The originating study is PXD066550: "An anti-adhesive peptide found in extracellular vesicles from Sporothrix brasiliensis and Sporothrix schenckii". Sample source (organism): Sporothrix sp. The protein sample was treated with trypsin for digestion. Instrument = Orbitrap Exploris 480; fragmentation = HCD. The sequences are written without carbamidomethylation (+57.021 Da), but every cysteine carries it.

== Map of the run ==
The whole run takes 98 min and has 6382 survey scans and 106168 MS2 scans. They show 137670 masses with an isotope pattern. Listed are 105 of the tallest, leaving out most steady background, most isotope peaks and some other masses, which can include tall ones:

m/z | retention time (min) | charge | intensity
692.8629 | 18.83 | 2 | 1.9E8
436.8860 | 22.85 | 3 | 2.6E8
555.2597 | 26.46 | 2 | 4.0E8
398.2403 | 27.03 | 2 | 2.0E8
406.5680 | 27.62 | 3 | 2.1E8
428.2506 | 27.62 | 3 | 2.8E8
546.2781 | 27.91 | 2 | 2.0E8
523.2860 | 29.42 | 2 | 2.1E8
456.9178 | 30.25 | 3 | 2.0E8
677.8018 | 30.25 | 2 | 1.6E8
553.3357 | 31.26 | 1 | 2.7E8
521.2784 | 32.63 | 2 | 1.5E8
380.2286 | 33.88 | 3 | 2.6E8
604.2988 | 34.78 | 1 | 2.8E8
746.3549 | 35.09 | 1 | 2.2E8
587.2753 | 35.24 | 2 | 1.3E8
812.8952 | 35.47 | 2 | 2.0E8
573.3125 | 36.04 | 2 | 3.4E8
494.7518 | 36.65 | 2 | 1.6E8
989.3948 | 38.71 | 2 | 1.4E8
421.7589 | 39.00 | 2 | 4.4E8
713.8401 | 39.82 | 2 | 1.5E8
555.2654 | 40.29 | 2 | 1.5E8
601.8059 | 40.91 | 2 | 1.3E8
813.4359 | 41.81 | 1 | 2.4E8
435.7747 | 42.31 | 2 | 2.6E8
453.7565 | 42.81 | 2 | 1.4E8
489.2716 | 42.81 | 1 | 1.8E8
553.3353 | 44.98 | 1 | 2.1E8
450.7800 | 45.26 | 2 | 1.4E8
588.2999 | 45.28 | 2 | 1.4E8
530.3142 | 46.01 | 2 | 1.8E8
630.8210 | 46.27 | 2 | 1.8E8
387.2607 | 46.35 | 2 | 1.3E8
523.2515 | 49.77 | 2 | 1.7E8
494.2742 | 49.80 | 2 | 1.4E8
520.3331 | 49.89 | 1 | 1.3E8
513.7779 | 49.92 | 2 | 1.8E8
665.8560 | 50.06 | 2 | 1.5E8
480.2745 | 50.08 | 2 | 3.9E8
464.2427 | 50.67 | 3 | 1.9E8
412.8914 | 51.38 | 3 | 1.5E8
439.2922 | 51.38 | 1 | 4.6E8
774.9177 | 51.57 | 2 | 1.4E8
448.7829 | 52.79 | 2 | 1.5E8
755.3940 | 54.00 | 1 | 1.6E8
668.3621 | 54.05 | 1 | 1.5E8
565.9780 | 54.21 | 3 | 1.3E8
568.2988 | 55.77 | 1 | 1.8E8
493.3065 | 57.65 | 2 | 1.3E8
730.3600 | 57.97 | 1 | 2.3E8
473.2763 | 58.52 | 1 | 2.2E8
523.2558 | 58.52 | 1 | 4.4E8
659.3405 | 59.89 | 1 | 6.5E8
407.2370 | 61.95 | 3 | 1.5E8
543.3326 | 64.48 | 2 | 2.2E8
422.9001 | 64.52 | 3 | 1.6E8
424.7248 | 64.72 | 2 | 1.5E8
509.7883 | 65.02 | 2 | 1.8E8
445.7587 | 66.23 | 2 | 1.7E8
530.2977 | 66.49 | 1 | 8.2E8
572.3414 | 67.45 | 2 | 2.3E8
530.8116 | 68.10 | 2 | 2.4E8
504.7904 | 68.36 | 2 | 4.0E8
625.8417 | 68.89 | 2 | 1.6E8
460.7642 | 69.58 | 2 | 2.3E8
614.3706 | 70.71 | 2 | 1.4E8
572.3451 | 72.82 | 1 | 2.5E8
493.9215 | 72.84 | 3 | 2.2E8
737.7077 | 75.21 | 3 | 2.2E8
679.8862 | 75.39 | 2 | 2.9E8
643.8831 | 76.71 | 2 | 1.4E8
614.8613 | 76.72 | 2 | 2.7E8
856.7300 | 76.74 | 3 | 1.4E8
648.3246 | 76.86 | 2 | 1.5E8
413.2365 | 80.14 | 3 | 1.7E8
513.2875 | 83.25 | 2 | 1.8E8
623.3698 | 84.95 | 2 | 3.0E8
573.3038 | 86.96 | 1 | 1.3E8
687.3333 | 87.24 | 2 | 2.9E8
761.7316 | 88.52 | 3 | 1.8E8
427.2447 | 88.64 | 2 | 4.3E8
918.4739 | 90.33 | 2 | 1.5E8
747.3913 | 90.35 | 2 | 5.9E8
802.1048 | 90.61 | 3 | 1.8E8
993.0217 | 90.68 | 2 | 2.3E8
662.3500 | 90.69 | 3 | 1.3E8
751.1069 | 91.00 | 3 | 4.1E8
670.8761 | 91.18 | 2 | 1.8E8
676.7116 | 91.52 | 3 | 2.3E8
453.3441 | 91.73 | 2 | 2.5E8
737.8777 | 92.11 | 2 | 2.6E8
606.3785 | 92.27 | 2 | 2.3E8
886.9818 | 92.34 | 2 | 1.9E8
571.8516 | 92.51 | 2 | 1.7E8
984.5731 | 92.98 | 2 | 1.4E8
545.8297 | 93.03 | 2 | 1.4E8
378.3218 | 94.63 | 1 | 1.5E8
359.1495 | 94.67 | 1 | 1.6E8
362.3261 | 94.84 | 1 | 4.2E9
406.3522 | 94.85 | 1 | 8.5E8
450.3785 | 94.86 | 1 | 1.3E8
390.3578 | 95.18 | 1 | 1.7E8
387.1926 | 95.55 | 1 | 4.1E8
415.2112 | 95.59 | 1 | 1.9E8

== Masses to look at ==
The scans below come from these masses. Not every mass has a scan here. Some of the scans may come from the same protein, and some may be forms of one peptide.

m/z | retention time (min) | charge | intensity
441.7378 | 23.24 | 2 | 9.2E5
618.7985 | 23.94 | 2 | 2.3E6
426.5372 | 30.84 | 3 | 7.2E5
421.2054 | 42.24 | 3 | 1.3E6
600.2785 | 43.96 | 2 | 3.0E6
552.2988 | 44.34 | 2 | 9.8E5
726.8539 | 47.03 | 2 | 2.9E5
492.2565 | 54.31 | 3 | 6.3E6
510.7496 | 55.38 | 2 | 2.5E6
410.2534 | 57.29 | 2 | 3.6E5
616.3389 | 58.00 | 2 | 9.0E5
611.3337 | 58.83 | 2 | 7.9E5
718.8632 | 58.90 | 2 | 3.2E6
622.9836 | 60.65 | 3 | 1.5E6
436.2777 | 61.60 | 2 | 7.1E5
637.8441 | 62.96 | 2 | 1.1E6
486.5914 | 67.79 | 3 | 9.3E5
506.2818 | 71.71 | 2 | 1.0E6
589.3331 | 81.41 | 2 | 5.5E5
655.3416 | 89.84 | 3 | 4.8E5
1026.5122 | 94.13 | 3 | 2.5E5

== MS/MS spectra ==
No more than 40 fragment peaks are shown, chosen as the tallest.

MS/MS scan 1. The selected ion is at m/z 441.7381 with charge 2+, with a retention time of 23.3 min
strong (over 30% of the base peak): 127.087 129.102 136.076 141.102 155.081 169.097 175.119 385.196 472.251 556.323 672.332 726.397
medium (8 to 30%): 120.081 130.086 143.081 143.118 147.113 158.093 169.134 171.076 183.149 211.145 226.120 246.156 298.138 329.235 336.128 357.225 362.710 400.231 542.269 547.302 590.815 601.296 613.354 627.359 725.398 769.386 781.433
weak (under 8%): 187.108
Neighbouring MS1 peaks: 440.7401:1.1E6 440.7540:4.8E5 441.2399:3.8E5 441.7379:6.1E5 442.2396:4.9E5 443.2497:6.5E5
Annotation:
  175.119 y1 +R
  246.156 y2 +A
  472.251 y4 +PE
  601.296 y5 +E
  672.332 y6 +A
  769.386 y7 +P
  385.196 y7++
  211.145 b2 +LP
  158.093 y1-NH3
  183.149 a2
  298.138 internal PAE
Call: LPAEPEAR [confident, 99%]
Protein: Arp2/3 complex 34 kDa subunit (ARC35, A0ABP0BT40, Sporothrix eucalyptigena)

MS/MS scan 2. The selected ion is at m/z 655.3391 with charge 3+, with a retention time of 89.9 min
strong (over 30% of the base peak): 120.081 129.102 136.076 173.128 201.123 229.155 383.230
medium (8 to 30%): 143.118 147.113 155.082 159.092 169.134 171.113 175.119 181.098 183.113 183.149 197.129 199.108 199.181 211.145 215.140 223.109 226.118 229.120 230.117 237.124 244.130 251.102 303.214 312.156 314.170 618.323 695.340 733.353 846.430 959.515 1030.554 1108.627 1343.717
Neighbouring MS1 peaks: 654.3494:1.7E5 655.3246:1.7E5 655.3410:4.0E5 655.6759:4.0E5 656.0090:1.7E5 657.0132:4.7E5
Annotation:
  175.119 y1 +R
  303.214 y2 +K
  618.323 y5 +AED
  733.353 y6 +D
  846.430 y7 +I
  959.515 y8 +L
  1030.554 y9 +A
  1343.717 y12 +AEL
  229.120 b2 +DI
  312.156 b3-H2O
  201.123 a2
  314.170 internal AEL
  136.076 Imm-Y
Call: DITYQAELALIDAEDKR [confident, 99%]
Protein: DNA repair protein rhp26 (rhp26, A0ABP0DBA5, Sporothrix epigloea)

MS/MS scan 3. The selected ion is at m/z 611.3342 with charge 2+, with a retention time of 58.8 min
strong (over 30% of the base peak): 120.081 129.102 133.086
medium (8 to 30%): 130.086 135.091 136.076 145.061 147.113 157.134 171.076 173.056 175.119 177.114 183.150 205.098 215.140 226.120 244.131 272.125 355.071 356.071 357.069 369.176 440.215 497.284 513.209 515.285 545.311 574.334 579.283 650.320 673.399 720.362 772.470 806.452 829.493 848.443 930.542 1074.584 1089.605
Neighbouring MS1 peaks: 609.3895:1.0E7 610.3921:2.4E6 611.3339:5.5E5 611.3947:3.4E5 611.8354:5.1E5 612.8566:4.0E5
Annotation:
  175.119 y1 +R
  574.334 y5
  673.399 y6 +V
  772.470 y7 +V
  829.493 y8 +G
  930.542 y9 +T
  1074.584 y11 +GS
  205.098 b2 +FG
  120.081 Imm-F
Call: FGSTGVVQALSR [confident, 99%]
Protein: OBG-type G domain-containing protein (SEUCBS140593_000095, A0ABP0AM67, Sporothrix eucalyptigena)

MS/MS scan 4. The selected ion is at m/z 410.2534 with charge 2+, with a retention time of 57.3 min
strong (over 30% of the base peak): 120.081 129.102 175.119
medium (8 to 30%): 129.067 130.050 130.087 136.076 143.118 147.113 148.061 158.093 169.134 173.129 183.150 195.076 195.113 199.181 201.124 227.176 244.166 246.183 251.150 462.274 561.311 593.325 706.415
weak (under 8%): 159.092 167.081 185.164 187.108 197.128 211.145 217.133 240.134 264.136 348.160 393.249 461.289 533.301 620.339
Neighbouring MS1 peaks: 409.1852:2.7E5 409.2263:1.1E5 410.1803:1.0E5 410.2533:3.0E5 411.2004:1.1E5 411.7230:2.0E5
Annotation:
  147.113 y1 +K
  246.183 y2 +V
  393.249 y3 +F
  593.325 y5 +EA
  706.415 y6 +L
  227.176 b2 +IL
  129.102 y1-H2O
  130.087 y1-NH3
  199.181 a2
  120.081 Imm-F
Call: ILEAFVK [probable, 90%]; else LLEAFVK [unlikely, 10%]
The sequence fits with Ile and with Leu.
Protein: a variant or close relative of DNA repair protein rhp26 (rhp26, A0ABP0DBA5, Sporothrix epigloea)

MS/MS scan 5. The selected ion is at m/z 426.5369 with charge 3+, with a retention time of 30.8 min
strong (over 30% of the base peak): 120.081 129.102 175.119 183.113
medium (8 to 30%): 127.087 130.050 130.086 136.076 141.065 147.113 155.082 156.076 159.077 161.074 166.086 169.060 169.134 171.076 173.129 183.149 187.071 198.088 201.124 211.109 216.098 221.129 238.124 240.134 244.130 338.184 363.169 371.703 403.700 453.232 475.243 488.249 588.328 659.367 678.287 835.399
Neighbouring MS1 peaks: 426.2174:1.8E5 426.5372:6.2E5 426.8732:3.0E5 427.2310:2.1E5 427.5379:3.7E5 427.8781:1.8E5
Annotation:
  175.119 y1 +R
  338.184 y2 +Y
  475.243 y3 +H
  238.124 y3++
  588.328 y4 +I
  659.367 y5 +A
  403.700 y6++ +M(ox)
  453.232 y7++ +V
  187.071 b2 +EG
  371.703 y6-CH4SO++
  169.060 b2-H2O
  159.077 a2
  216.098 a3
  136.076 Imm-Y
Call: EGGEVM(ox)AIHYR [confident, 99%]
Protein: Arp2/3 complex 34 kDa subunit (ARC35, A0ABP0BT40, Sporothrix eucalyptigena)

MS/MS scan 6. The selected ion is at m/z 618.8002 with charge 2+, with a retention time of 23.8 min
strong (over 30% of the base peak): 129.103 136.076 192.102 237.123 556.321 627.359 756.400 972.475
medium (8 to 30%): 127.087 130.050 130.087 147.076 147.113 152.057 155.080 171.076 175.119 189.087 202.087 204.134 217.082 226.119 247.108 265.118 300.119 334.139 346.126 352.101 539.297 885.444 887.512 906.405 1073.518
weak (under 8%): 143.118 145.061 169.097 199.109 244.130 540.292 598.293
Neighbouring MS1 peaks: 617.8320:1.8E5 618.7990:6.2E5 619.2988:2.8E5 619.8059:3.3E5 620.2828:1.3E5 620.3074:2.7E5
Annotation:
  175.119 y1 +R
  556.321 y5
  627.359 y6 +A
  756.400 y7 +E
  885.444 y8 +E
  972.475 y9 +S
  1073.518 y10 +T
  265.118 b2 +YT
  539.297 y5-NH3
  247.108 b2-H2O
  334.139 b3-H2O
  237.123 a2
  169.097 internal AP
  171.076 internal TS-H2O
  189.087 internal TS
  217.082 internal SE
  226.119 internal PQ
  346.126 internal SEE
  136.076 Imm-Y
Call: YTSEEAPQGVR [confident, 99%]
Protein: Arp2/3 complex 34 kDa subunit (ARC35, A0ABP0BT40, Sporothrix eucalyptigena)

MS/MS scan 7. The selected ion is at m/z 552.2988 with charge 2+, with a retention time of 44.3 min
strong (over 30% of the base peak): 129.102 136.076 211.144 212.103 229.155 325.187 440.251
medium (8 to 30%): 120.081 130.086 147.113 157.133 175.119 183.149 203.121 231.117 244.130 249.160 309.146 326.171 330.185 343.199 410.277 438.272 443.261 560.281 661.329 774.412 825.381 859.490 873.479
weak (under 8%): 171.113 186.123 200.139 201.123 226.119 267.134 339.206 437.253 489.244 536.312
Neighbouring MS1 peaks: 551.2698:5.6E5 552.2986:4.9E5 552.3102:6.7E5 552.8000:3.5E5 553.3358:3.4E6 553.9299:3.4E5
Annotation:
  175.119 y1 +R
  489.244 y5
  560.281 y6 +A
  661.329 y7 +T
  774.412 y8 +L
  873.479 y9 +V
  231.117 b2 +MV
  330.185 b3 +V
  203.121 a2
  226.119 internal TAA-H2O
  244.130 internal TAA
Call: MVVLTAAGADR [confident, 99%]
Protein: Proteasome subunit beta (PRE3, A0ABP0E4I4, Sporothrix epigloea)

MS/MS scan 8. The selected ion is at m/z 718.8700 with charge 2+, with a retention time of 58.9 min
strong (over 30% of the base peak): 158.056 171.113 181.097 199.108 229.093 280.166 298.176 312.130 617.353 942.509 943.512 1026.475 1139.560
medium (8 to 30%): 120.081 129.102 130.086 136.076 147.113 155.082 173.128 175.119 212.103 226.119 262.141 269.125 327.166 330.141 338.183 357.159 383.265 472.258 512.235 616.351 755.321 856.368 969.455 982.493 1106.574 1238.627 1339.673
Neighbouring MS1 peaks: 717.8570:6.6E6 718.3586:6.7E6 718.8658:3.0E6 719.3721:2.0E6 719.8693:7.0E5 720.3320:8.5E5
Annotation:
  147.113 y1 +K
  262.141 y2 +D
  512.235 y4 +SY
  755.321 y6 +NE
  856.368 y7 +T
  969.455 y8 +L
  1026.475 y9 +G
  1139.560 y10 +L
  1238.627 y11 +V
  1339.673 y12 +T
  199.108 b2 +PT
  298.176 b3 +V
  129.102 y1-H2O
  130.086 y1-NH3
  181.097 b2-H2O
  280.166 b3-H2O
  171.113 a2
  383.265 internal VLGL
  136.076 Imm-Y
Call: PTVLGLTNESYDK [confident, 99%]
Protein: DUF4440 domain-containing protein (SEUCBS140593_006745, A0ABP0C8G9, Sporothrix eucalyptigena)

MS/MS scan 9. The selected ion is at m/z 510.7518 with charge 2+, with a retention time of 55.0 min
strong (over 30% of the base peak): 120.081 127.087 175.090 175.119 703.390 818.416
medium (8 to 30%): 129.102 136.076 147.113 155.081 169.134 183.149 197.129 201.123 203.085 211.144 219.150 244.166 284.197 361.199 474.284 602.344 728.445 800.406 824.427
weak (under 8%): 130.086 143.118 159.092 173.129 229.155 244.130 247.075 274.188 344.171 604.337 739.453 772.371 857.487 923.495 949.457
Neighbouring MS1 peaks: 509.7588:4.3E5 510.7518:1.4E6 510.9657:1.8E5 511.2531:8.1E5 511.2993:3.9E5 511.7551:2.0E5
Annotation:
  175.119 y1 +R
  361.199 y2 +W
  474.284 y3 +L
  602.344 y4 +Q
  703.390 y5 +T
  818.416 y6 +D
  949.457 y7 +M
  203.085 b2 +AM
  344.171 y2-NH3
  800.406 y6-H2O
  175.090 a2
  247.075 internal MD
  159.092 Imm-W
Call: AMDTQLWR [confident, 99%]
Protein: DUF4440 domain-containing protein (SEUCBS140593_006745, A0ABP0C8G9, Sporothrix eucalyptigena)

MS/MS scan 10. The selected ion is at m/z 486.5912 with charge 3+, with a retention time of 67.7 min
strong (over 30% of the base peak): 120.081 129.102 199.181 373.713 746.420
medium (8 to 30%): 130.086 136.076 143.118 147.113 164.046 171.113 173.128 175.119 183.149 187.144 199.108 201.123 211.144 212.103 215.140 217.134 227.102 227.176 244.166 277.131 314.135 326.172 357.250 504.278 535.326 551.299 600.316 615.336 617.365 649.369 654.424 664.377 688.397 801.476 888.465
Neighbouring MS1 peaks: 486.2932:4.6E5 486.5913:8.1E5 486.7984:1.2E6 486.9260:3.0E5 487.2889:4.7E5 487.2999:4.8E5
Annotation:
  175.119 y1 +R
  551.299 y4 +QTF
  664.377 y5 +I
  888.465 y7 +SH
  615.336 y10++ +EVI
  120.081 Imm-F
Call: MPEVISHIQTFR [probable, 90%]
Protein: Arp2/3 complex 34 kDa subunit (ARC35, A0ABP0BT40, Sporothrix eucalyptigena)

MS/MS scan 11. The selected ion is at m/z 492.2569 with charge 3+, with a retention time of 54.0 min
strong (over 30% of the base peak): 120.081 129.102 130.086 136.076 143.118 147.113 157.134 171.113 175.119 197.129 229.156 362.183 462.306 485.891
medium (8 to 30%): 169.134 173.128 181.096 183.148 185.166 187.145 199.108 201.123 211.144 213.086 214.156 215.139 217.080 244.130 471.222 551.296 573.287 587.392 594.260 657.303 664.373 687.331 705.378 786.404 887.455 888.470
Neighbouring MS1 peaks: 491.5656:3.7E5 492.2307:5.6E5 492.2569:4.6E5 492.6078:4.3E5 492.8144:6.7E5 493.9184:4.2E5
Annotation:
  175.119 y1 +R
  551.296 y4 +QTF
  664.373 y5 +I
  888.470 y7 +SH
  181.096 b2-CH4SO
  120.081 Imm-F
Call: M(ox)PEVISHIQTFR isolated at M+1 [possible, 60%]
Protein: Arp2/3 complex 34 kDa subunit (ARC35, A0ABP0BT40, Sporothrix eucalyptigena), if the peptide is right

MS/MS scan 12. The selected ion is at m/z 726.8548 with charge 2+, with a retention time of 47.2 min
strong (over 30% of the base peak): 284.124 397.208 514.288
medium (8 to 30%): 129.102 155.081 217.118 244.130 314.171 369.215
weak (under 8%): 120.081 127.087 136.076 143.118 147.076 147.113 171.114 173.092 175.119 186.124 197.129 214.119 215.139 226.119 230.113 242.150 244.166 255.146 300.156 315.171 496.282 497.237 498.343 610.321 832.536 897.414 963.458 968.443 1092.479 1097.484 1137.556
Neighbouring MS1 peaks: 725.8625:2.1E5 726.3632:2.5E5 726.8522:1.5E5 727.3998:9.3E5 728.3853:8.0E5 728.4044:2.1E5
Annotation:
  175.119 y1 +R
  897.414 y7
  968.443 y8 +A
  1097.484 y9 +E
  242.150 b3 +IAG
  136.076 Imm-Y
Call: IAGLEAYQEQSSR isolated at M+1 [possible, 60%]
Protein: Negative regulator of mitotic exit (KEL2, A0ABP0CEE9, Sporothrix eucalyptigena), if the peptide is right

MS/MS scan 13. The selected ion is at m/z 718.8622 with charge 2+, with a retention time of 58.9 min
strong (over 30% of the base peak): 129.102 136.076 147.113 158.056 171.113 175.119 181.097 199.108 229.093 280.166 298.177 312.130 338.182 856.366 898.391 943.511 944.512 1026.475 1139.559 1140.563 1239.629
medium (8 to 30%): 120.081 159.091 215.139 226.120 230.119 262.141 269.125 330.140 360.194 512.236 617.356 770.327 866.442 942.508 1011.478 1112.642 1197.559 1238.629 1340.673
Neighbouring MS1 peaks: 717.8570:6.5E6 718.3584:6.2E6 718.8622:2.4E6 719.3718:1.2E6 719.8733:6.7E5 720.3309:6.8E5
The same precursor as scan 8 and at about the same time. Recurring here: that scan's b3, y1, y2, y4, y7, y9, y10 and y11.
Annotation:
  147.113 y1 +K
  262.141 y2 +D
  512.236 y4 +SY
  856.366 y7 +TNE
  1026.475 y9 +GL
  1139.559 y10 +L
  1238.629 y11 +V
  199.108 b2 +PT
  298.177 b3 +V
  129.102 y1-H2O
  181.097 b2-H2O
  280.166 b3-H2O
  171.113 a2
  215.139 internal LT
  136.076 Imm-Y
  1140.563 y10 isotope
  1239.629 y11 isotope
Call: PTVLGLTNESYDK [probable, 90%]
Protein: DUF4440 domain-containing protein (SEUCBS140593_006745, A0ABP0C8G9, Sporothrix eucalyptigena)

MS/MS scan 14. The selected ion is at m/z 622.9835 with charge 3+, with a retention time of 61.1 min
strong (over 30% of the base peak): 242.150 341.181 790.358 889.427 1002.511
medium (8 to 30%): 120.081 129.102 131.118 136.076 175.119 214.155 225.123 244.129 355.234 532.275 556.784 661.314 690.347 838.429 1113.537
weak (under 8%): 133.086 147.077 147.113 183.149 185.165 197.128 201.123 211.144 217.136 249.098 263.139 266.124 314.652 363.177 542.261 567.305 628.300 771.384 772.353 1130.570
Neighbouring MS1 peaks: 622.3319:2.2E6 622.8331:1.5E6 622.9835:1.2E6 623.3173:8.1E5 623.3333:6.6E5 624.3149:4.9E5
Annotation:
  175.119 y1 +R
  661.314 b13++
  889.427 y16-NH3++
Call: AMVVGASPVDEHQRDVR isolated at M+1 [unlikely, 30%]
Protein: non-specific serine/threonine protein kinase (VPS15, A0ABP0BCQ4, Sporothrix eucalyptigena), if the peptide is right

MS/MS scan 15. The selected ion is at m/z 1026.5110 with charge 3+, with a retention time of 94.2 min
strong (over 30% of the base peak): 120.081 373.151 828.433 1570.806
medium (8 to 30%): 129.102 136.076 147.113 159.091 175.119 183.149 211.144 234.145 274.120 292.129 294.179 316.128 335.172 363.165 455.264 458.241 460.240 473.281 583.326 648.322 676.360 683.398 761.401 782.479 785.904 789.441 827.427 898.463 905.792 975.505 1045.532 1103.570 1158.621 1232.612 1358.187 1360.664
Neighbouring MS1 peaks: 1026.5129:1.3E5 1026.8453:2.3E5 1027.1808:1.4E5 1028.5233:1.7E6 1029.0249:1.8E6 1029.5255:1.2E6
Annotation:
  147.113 y1 +K
  460.240 y4 +P(ox)EA
  648.322 y6 +ST
  761.401 y7 +I
  898.463 y8 +H
  1045.532 y9 +F
  1158.621 y10 +L
  1358.187 y25++
  292.129 b3 +FSG
  363.165 b4 +A
  129.102 y1-H2O
  274.120 b3-H2O
  335.172 a4
  294.179 internal PPV
  120.081 Imm-F
Call: FSGAPPVSIDQTVSDFDGVLFHISTP(ox)EAK [unlikely, 30%]
Protein: Arp2/3 complex 34 kDa subunit (ARC35, A0ABP0BT40, Sporothrix eucalyptigena), if the peptide is right

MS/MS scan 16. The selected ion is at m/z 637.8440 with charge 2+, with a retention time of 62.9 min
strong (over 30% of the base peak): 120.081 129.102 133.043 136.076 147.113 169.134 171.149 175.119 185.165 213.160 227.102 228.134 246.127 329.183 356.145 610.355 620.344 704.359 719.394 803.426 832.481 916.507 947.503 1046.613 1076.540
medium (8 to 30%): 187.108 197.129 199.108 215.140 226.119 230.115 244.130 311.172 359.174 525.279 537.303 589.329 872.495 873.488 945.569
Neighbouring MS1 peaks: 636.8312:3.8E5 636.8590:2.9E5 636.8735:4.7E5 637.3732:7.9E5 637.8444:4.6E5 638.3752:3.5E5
Annotation:
  175.119 y1 +R
  589.329 y5
  704.359 y6 +D
  803.426 y7 +V
  916.507 y8 +L
  1076.540 y9 +C
  359.174 b3 +VVC
  171.149 a2
  133.043 Imm-C(cam)
Call: VVCLVDDSIVR [confident, 99%]
Protein: Amidophosphoribosyltransferase (ADE4, A0ABP0BKM9, Sporothrix eucalyptigena)

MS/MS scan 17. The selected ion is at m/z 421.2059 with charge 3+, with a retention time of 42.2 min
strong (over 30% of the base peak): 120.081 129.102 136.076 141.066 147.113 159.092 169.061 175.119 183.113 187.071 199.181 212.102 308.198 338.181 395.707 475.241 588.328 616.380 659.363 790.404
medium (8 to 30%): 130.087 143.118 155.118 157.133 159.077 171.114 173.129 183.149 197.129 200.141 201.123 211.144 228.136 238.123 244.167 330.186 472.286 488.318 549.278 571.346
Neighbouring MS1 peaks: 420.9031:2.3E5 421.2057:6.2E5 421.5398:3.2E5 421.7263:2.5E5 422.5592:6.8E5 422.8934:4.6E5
Relative to scan 5, this peptide measures about 15.99 Da lighter. Shared peaks include that scan's b2, y1, y2, y3, y3++, y4 and y5. Shifted by that mass, divided by the ion's charge: that scan's y6++ to 395.707.
Annotation:
  175.119 y1 +R
  338.181 y2 +Y
  475.241 y3 +H
  238.123 y3++
  588.328 y4 +I
  659.363 y5 +A
  330.186 y5++
  790.404 y6 +M
  395.707 y6++
  187.071 b2 +EG
  169.061 b2-H2O
  159.077 a2
  136.076 Imm-Y
Call: EGGEVMAIHYR [confident, 99%]
Protein: Arp2/3 complex 34 kDa subunit (ARC35, A0ABP0BT40, Sporothrix eucalyptigena)

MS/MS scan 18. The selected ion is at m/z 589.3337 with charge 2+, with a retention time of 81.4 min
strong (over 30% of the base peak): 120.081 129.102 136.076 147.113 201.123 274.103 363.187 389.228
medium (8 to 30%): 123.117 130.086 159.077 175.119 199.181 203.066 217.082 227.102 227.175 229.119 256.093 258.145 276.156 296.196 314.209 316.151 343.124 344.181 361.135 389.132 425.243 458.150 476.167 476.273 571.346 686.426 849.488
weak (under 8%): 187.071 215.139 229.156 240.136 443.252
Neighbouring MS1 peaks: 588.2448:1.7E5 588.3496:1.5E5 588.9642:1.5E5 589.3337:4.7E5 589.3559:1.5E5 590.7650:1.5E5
Annotation:
  175.119 y1 +R
  686.426 y6
  849.488 y7 +Y
  425.243 y7++
  136.076 Imm-Y
Call: QSLYGIDILR [probable, 90%]
Protein: DNA repair protein rhp26 (rhp26, A0ABP0DBA5, Sporothrix epigloea)

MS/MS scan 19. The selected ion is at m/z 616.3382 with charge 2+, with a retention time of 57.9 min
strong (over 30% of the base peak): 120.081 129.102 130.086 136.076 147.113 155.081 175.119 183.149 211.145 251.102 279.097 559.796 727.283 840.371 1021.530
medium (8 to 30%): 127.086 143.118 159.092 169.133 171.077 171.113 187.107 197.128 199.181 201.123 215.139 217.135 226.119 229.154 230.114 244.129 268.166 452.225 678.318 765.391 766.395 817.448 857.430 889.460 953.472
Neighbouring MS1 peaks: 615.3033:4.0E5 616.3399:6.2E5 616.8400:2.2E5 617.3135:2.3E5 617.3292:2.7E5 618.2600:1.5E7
Annotation:
  147.113 y1 +K
  817.448 y8
  1021.530 y10 +GF
  559.796 y11++ +P
  211.145 b2 +LP
  268.166 b3 +G
  129.102 y1-H2O
  130.086 y1-NH3
  229.154 y2-NH3
  183.149 a2
  120.081 Imm-F
Call: LPGFSEGVQAVK [probable, 90%]
Protein: DNA repair protein rhp26 (rhp26, A0ABP0DBA5, Sporothrix epigloea)

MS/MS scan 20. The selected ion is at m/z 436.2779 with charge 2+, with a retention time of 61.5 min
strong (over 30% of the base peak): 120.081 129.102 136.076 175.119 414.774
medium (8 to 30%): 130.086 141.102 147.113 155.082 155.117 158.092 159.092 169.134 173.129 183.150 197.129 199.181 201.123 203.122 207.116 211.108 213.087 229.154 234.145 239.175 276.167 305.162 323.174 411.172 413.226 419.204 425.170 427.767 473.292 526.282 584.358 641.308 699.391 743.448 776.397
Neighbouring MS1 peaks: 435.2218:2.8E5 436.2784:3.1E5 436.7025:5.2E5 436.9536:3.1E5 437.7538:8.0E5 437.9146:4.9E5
Annotation: nothing assigned
Call: no peptide assigned

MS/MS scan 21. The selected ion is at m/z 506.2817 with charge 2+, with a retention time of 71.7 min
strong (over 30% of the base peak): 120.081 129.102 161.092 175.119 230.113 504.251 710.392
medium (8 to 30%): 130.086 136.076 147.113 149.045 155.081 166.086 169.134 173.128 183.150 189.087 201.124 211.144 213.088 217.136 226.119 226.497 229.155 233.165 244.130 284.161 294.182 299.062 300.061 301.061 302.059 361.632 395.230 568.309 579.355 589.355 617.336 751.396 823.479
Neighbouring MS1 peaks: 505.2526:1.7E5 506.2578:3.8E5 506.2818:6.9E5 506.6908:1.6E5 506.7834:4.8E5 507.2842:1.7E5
Annotation:
  147.113 y1 +K
  294.182 y2 +F
  395.230 y3 +T
  579.355 y5 +AI
  710.392 y6 +M
  823.479 y7 +I
  189.087 b2 +TS
  504.251 b5 +IMA
  617.336 b6 +I
  129.102 y1-H2O
  130.086 y1-NH3
  284.161 b3-H2O
  161.092 a2
  173.128 internal SI-CO
  201.124 internal SI
  120.081 Imm-F
Call: TSIMAITFK [confident, 99%]
Protein: Proteasome subunit beta (PRE3, A0ABP0E4I4, Sporothrix epigloea)

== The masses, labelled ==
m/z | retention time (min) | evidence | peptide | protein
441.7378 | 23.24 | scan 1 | LPAEPEAR | ARC35
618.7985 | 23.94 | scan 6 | YTSEEAPQGVR | ARC35
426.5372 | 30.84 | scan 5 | EGGEVM(ox)AIHYR | ARC35
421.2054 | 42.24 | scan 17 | EGGEVMAIHYR | ARC35
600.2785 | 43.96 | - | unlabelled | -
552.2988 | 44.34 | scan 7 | MVVLTAAGADR | PRE3
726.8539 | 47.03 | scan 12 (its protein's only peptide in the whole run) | IAGLEAYQEQSSR isolated at M+1 (uncertain) | KEL2, if the peptide is right (rests on one peptide)
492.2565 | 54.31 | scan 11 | M(ox)PEVISHIQTFR isolated at M+1 (uncertain) | ARC35, if the peptide is right
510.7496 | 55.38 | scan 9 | AMDTQLWR | DUF4440 domain-containing protein (A0ABP0C8G9)
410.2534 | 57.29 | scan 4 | ILEAFVK | a variant or close relative of rhp26
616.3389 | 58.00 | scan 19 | LPGFSEGVQAVK | rhp26
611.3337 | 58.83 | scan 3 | FGSTGVVQALSR | OBG-type G domain-containing protein (A0ABP0AM67)
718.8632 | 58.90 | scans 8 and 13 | PTVLGLTNESYDK | DUF4440 domain-containing protein (A0ABP0C8G9)
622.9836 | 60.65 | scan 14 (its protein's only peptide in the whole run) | AMVVGASPVDEHQRDVR isolated at M+1 (only a guess) | VPS15, if the peptide is right (rests on one peptide)
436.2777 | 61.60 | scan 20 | unlabelled | -
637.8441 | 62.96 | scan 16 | VVCLVDDSIVR | ADE4
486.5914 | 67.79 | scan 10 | MPEVISHIQTFR | ARC35
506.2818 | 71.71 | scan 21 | TSIMAITFK | PRE3
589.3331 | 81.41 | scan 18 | QSLYGIDILR | rhp26
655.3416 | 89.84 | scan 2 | DITYQAELALIDAEDKR | rhp26
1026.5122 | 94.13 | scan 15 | FSGAPPVSIDQTVSDFDGVLFHISTP(ox)EAK (only a guess) | ARC35, if the peptide is right

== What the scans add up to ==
- Scans 1, 5, 6, 10 and 17: 4 peptides of Arp2/3 complex 34 kDa subunit (ARC35, A0ABP0BT40, Sporothrix eucalyptigena). These scans cover residues 97-104, 140-161 and 254-265 of its 317 residues. Scans 11 and 15 may belong here too.
- Scans 2, 4, 18 and 19: 4 peptides of DNA repair protein rhp26 (rhp26, A0ABP0DBA5, Sporothrix epigloea) or of its close relatives.
- Scans 7 and 21: 2 peptides of Proteasome subunit beta (PRE3, A0ABP0E4I4, Sporothrix epigloea). These scans cover residues 30-38 and 204-214 of its 228 residues.
- Scans 8, 9 and 13: 2 peptides of DUF4440 domain-containing protein (SEUCBS140593_006745, A0ABP0C8G9, Sporothrix eucalyptigena). These scans cover residues 2-14 and 44-51 of its 176 residues.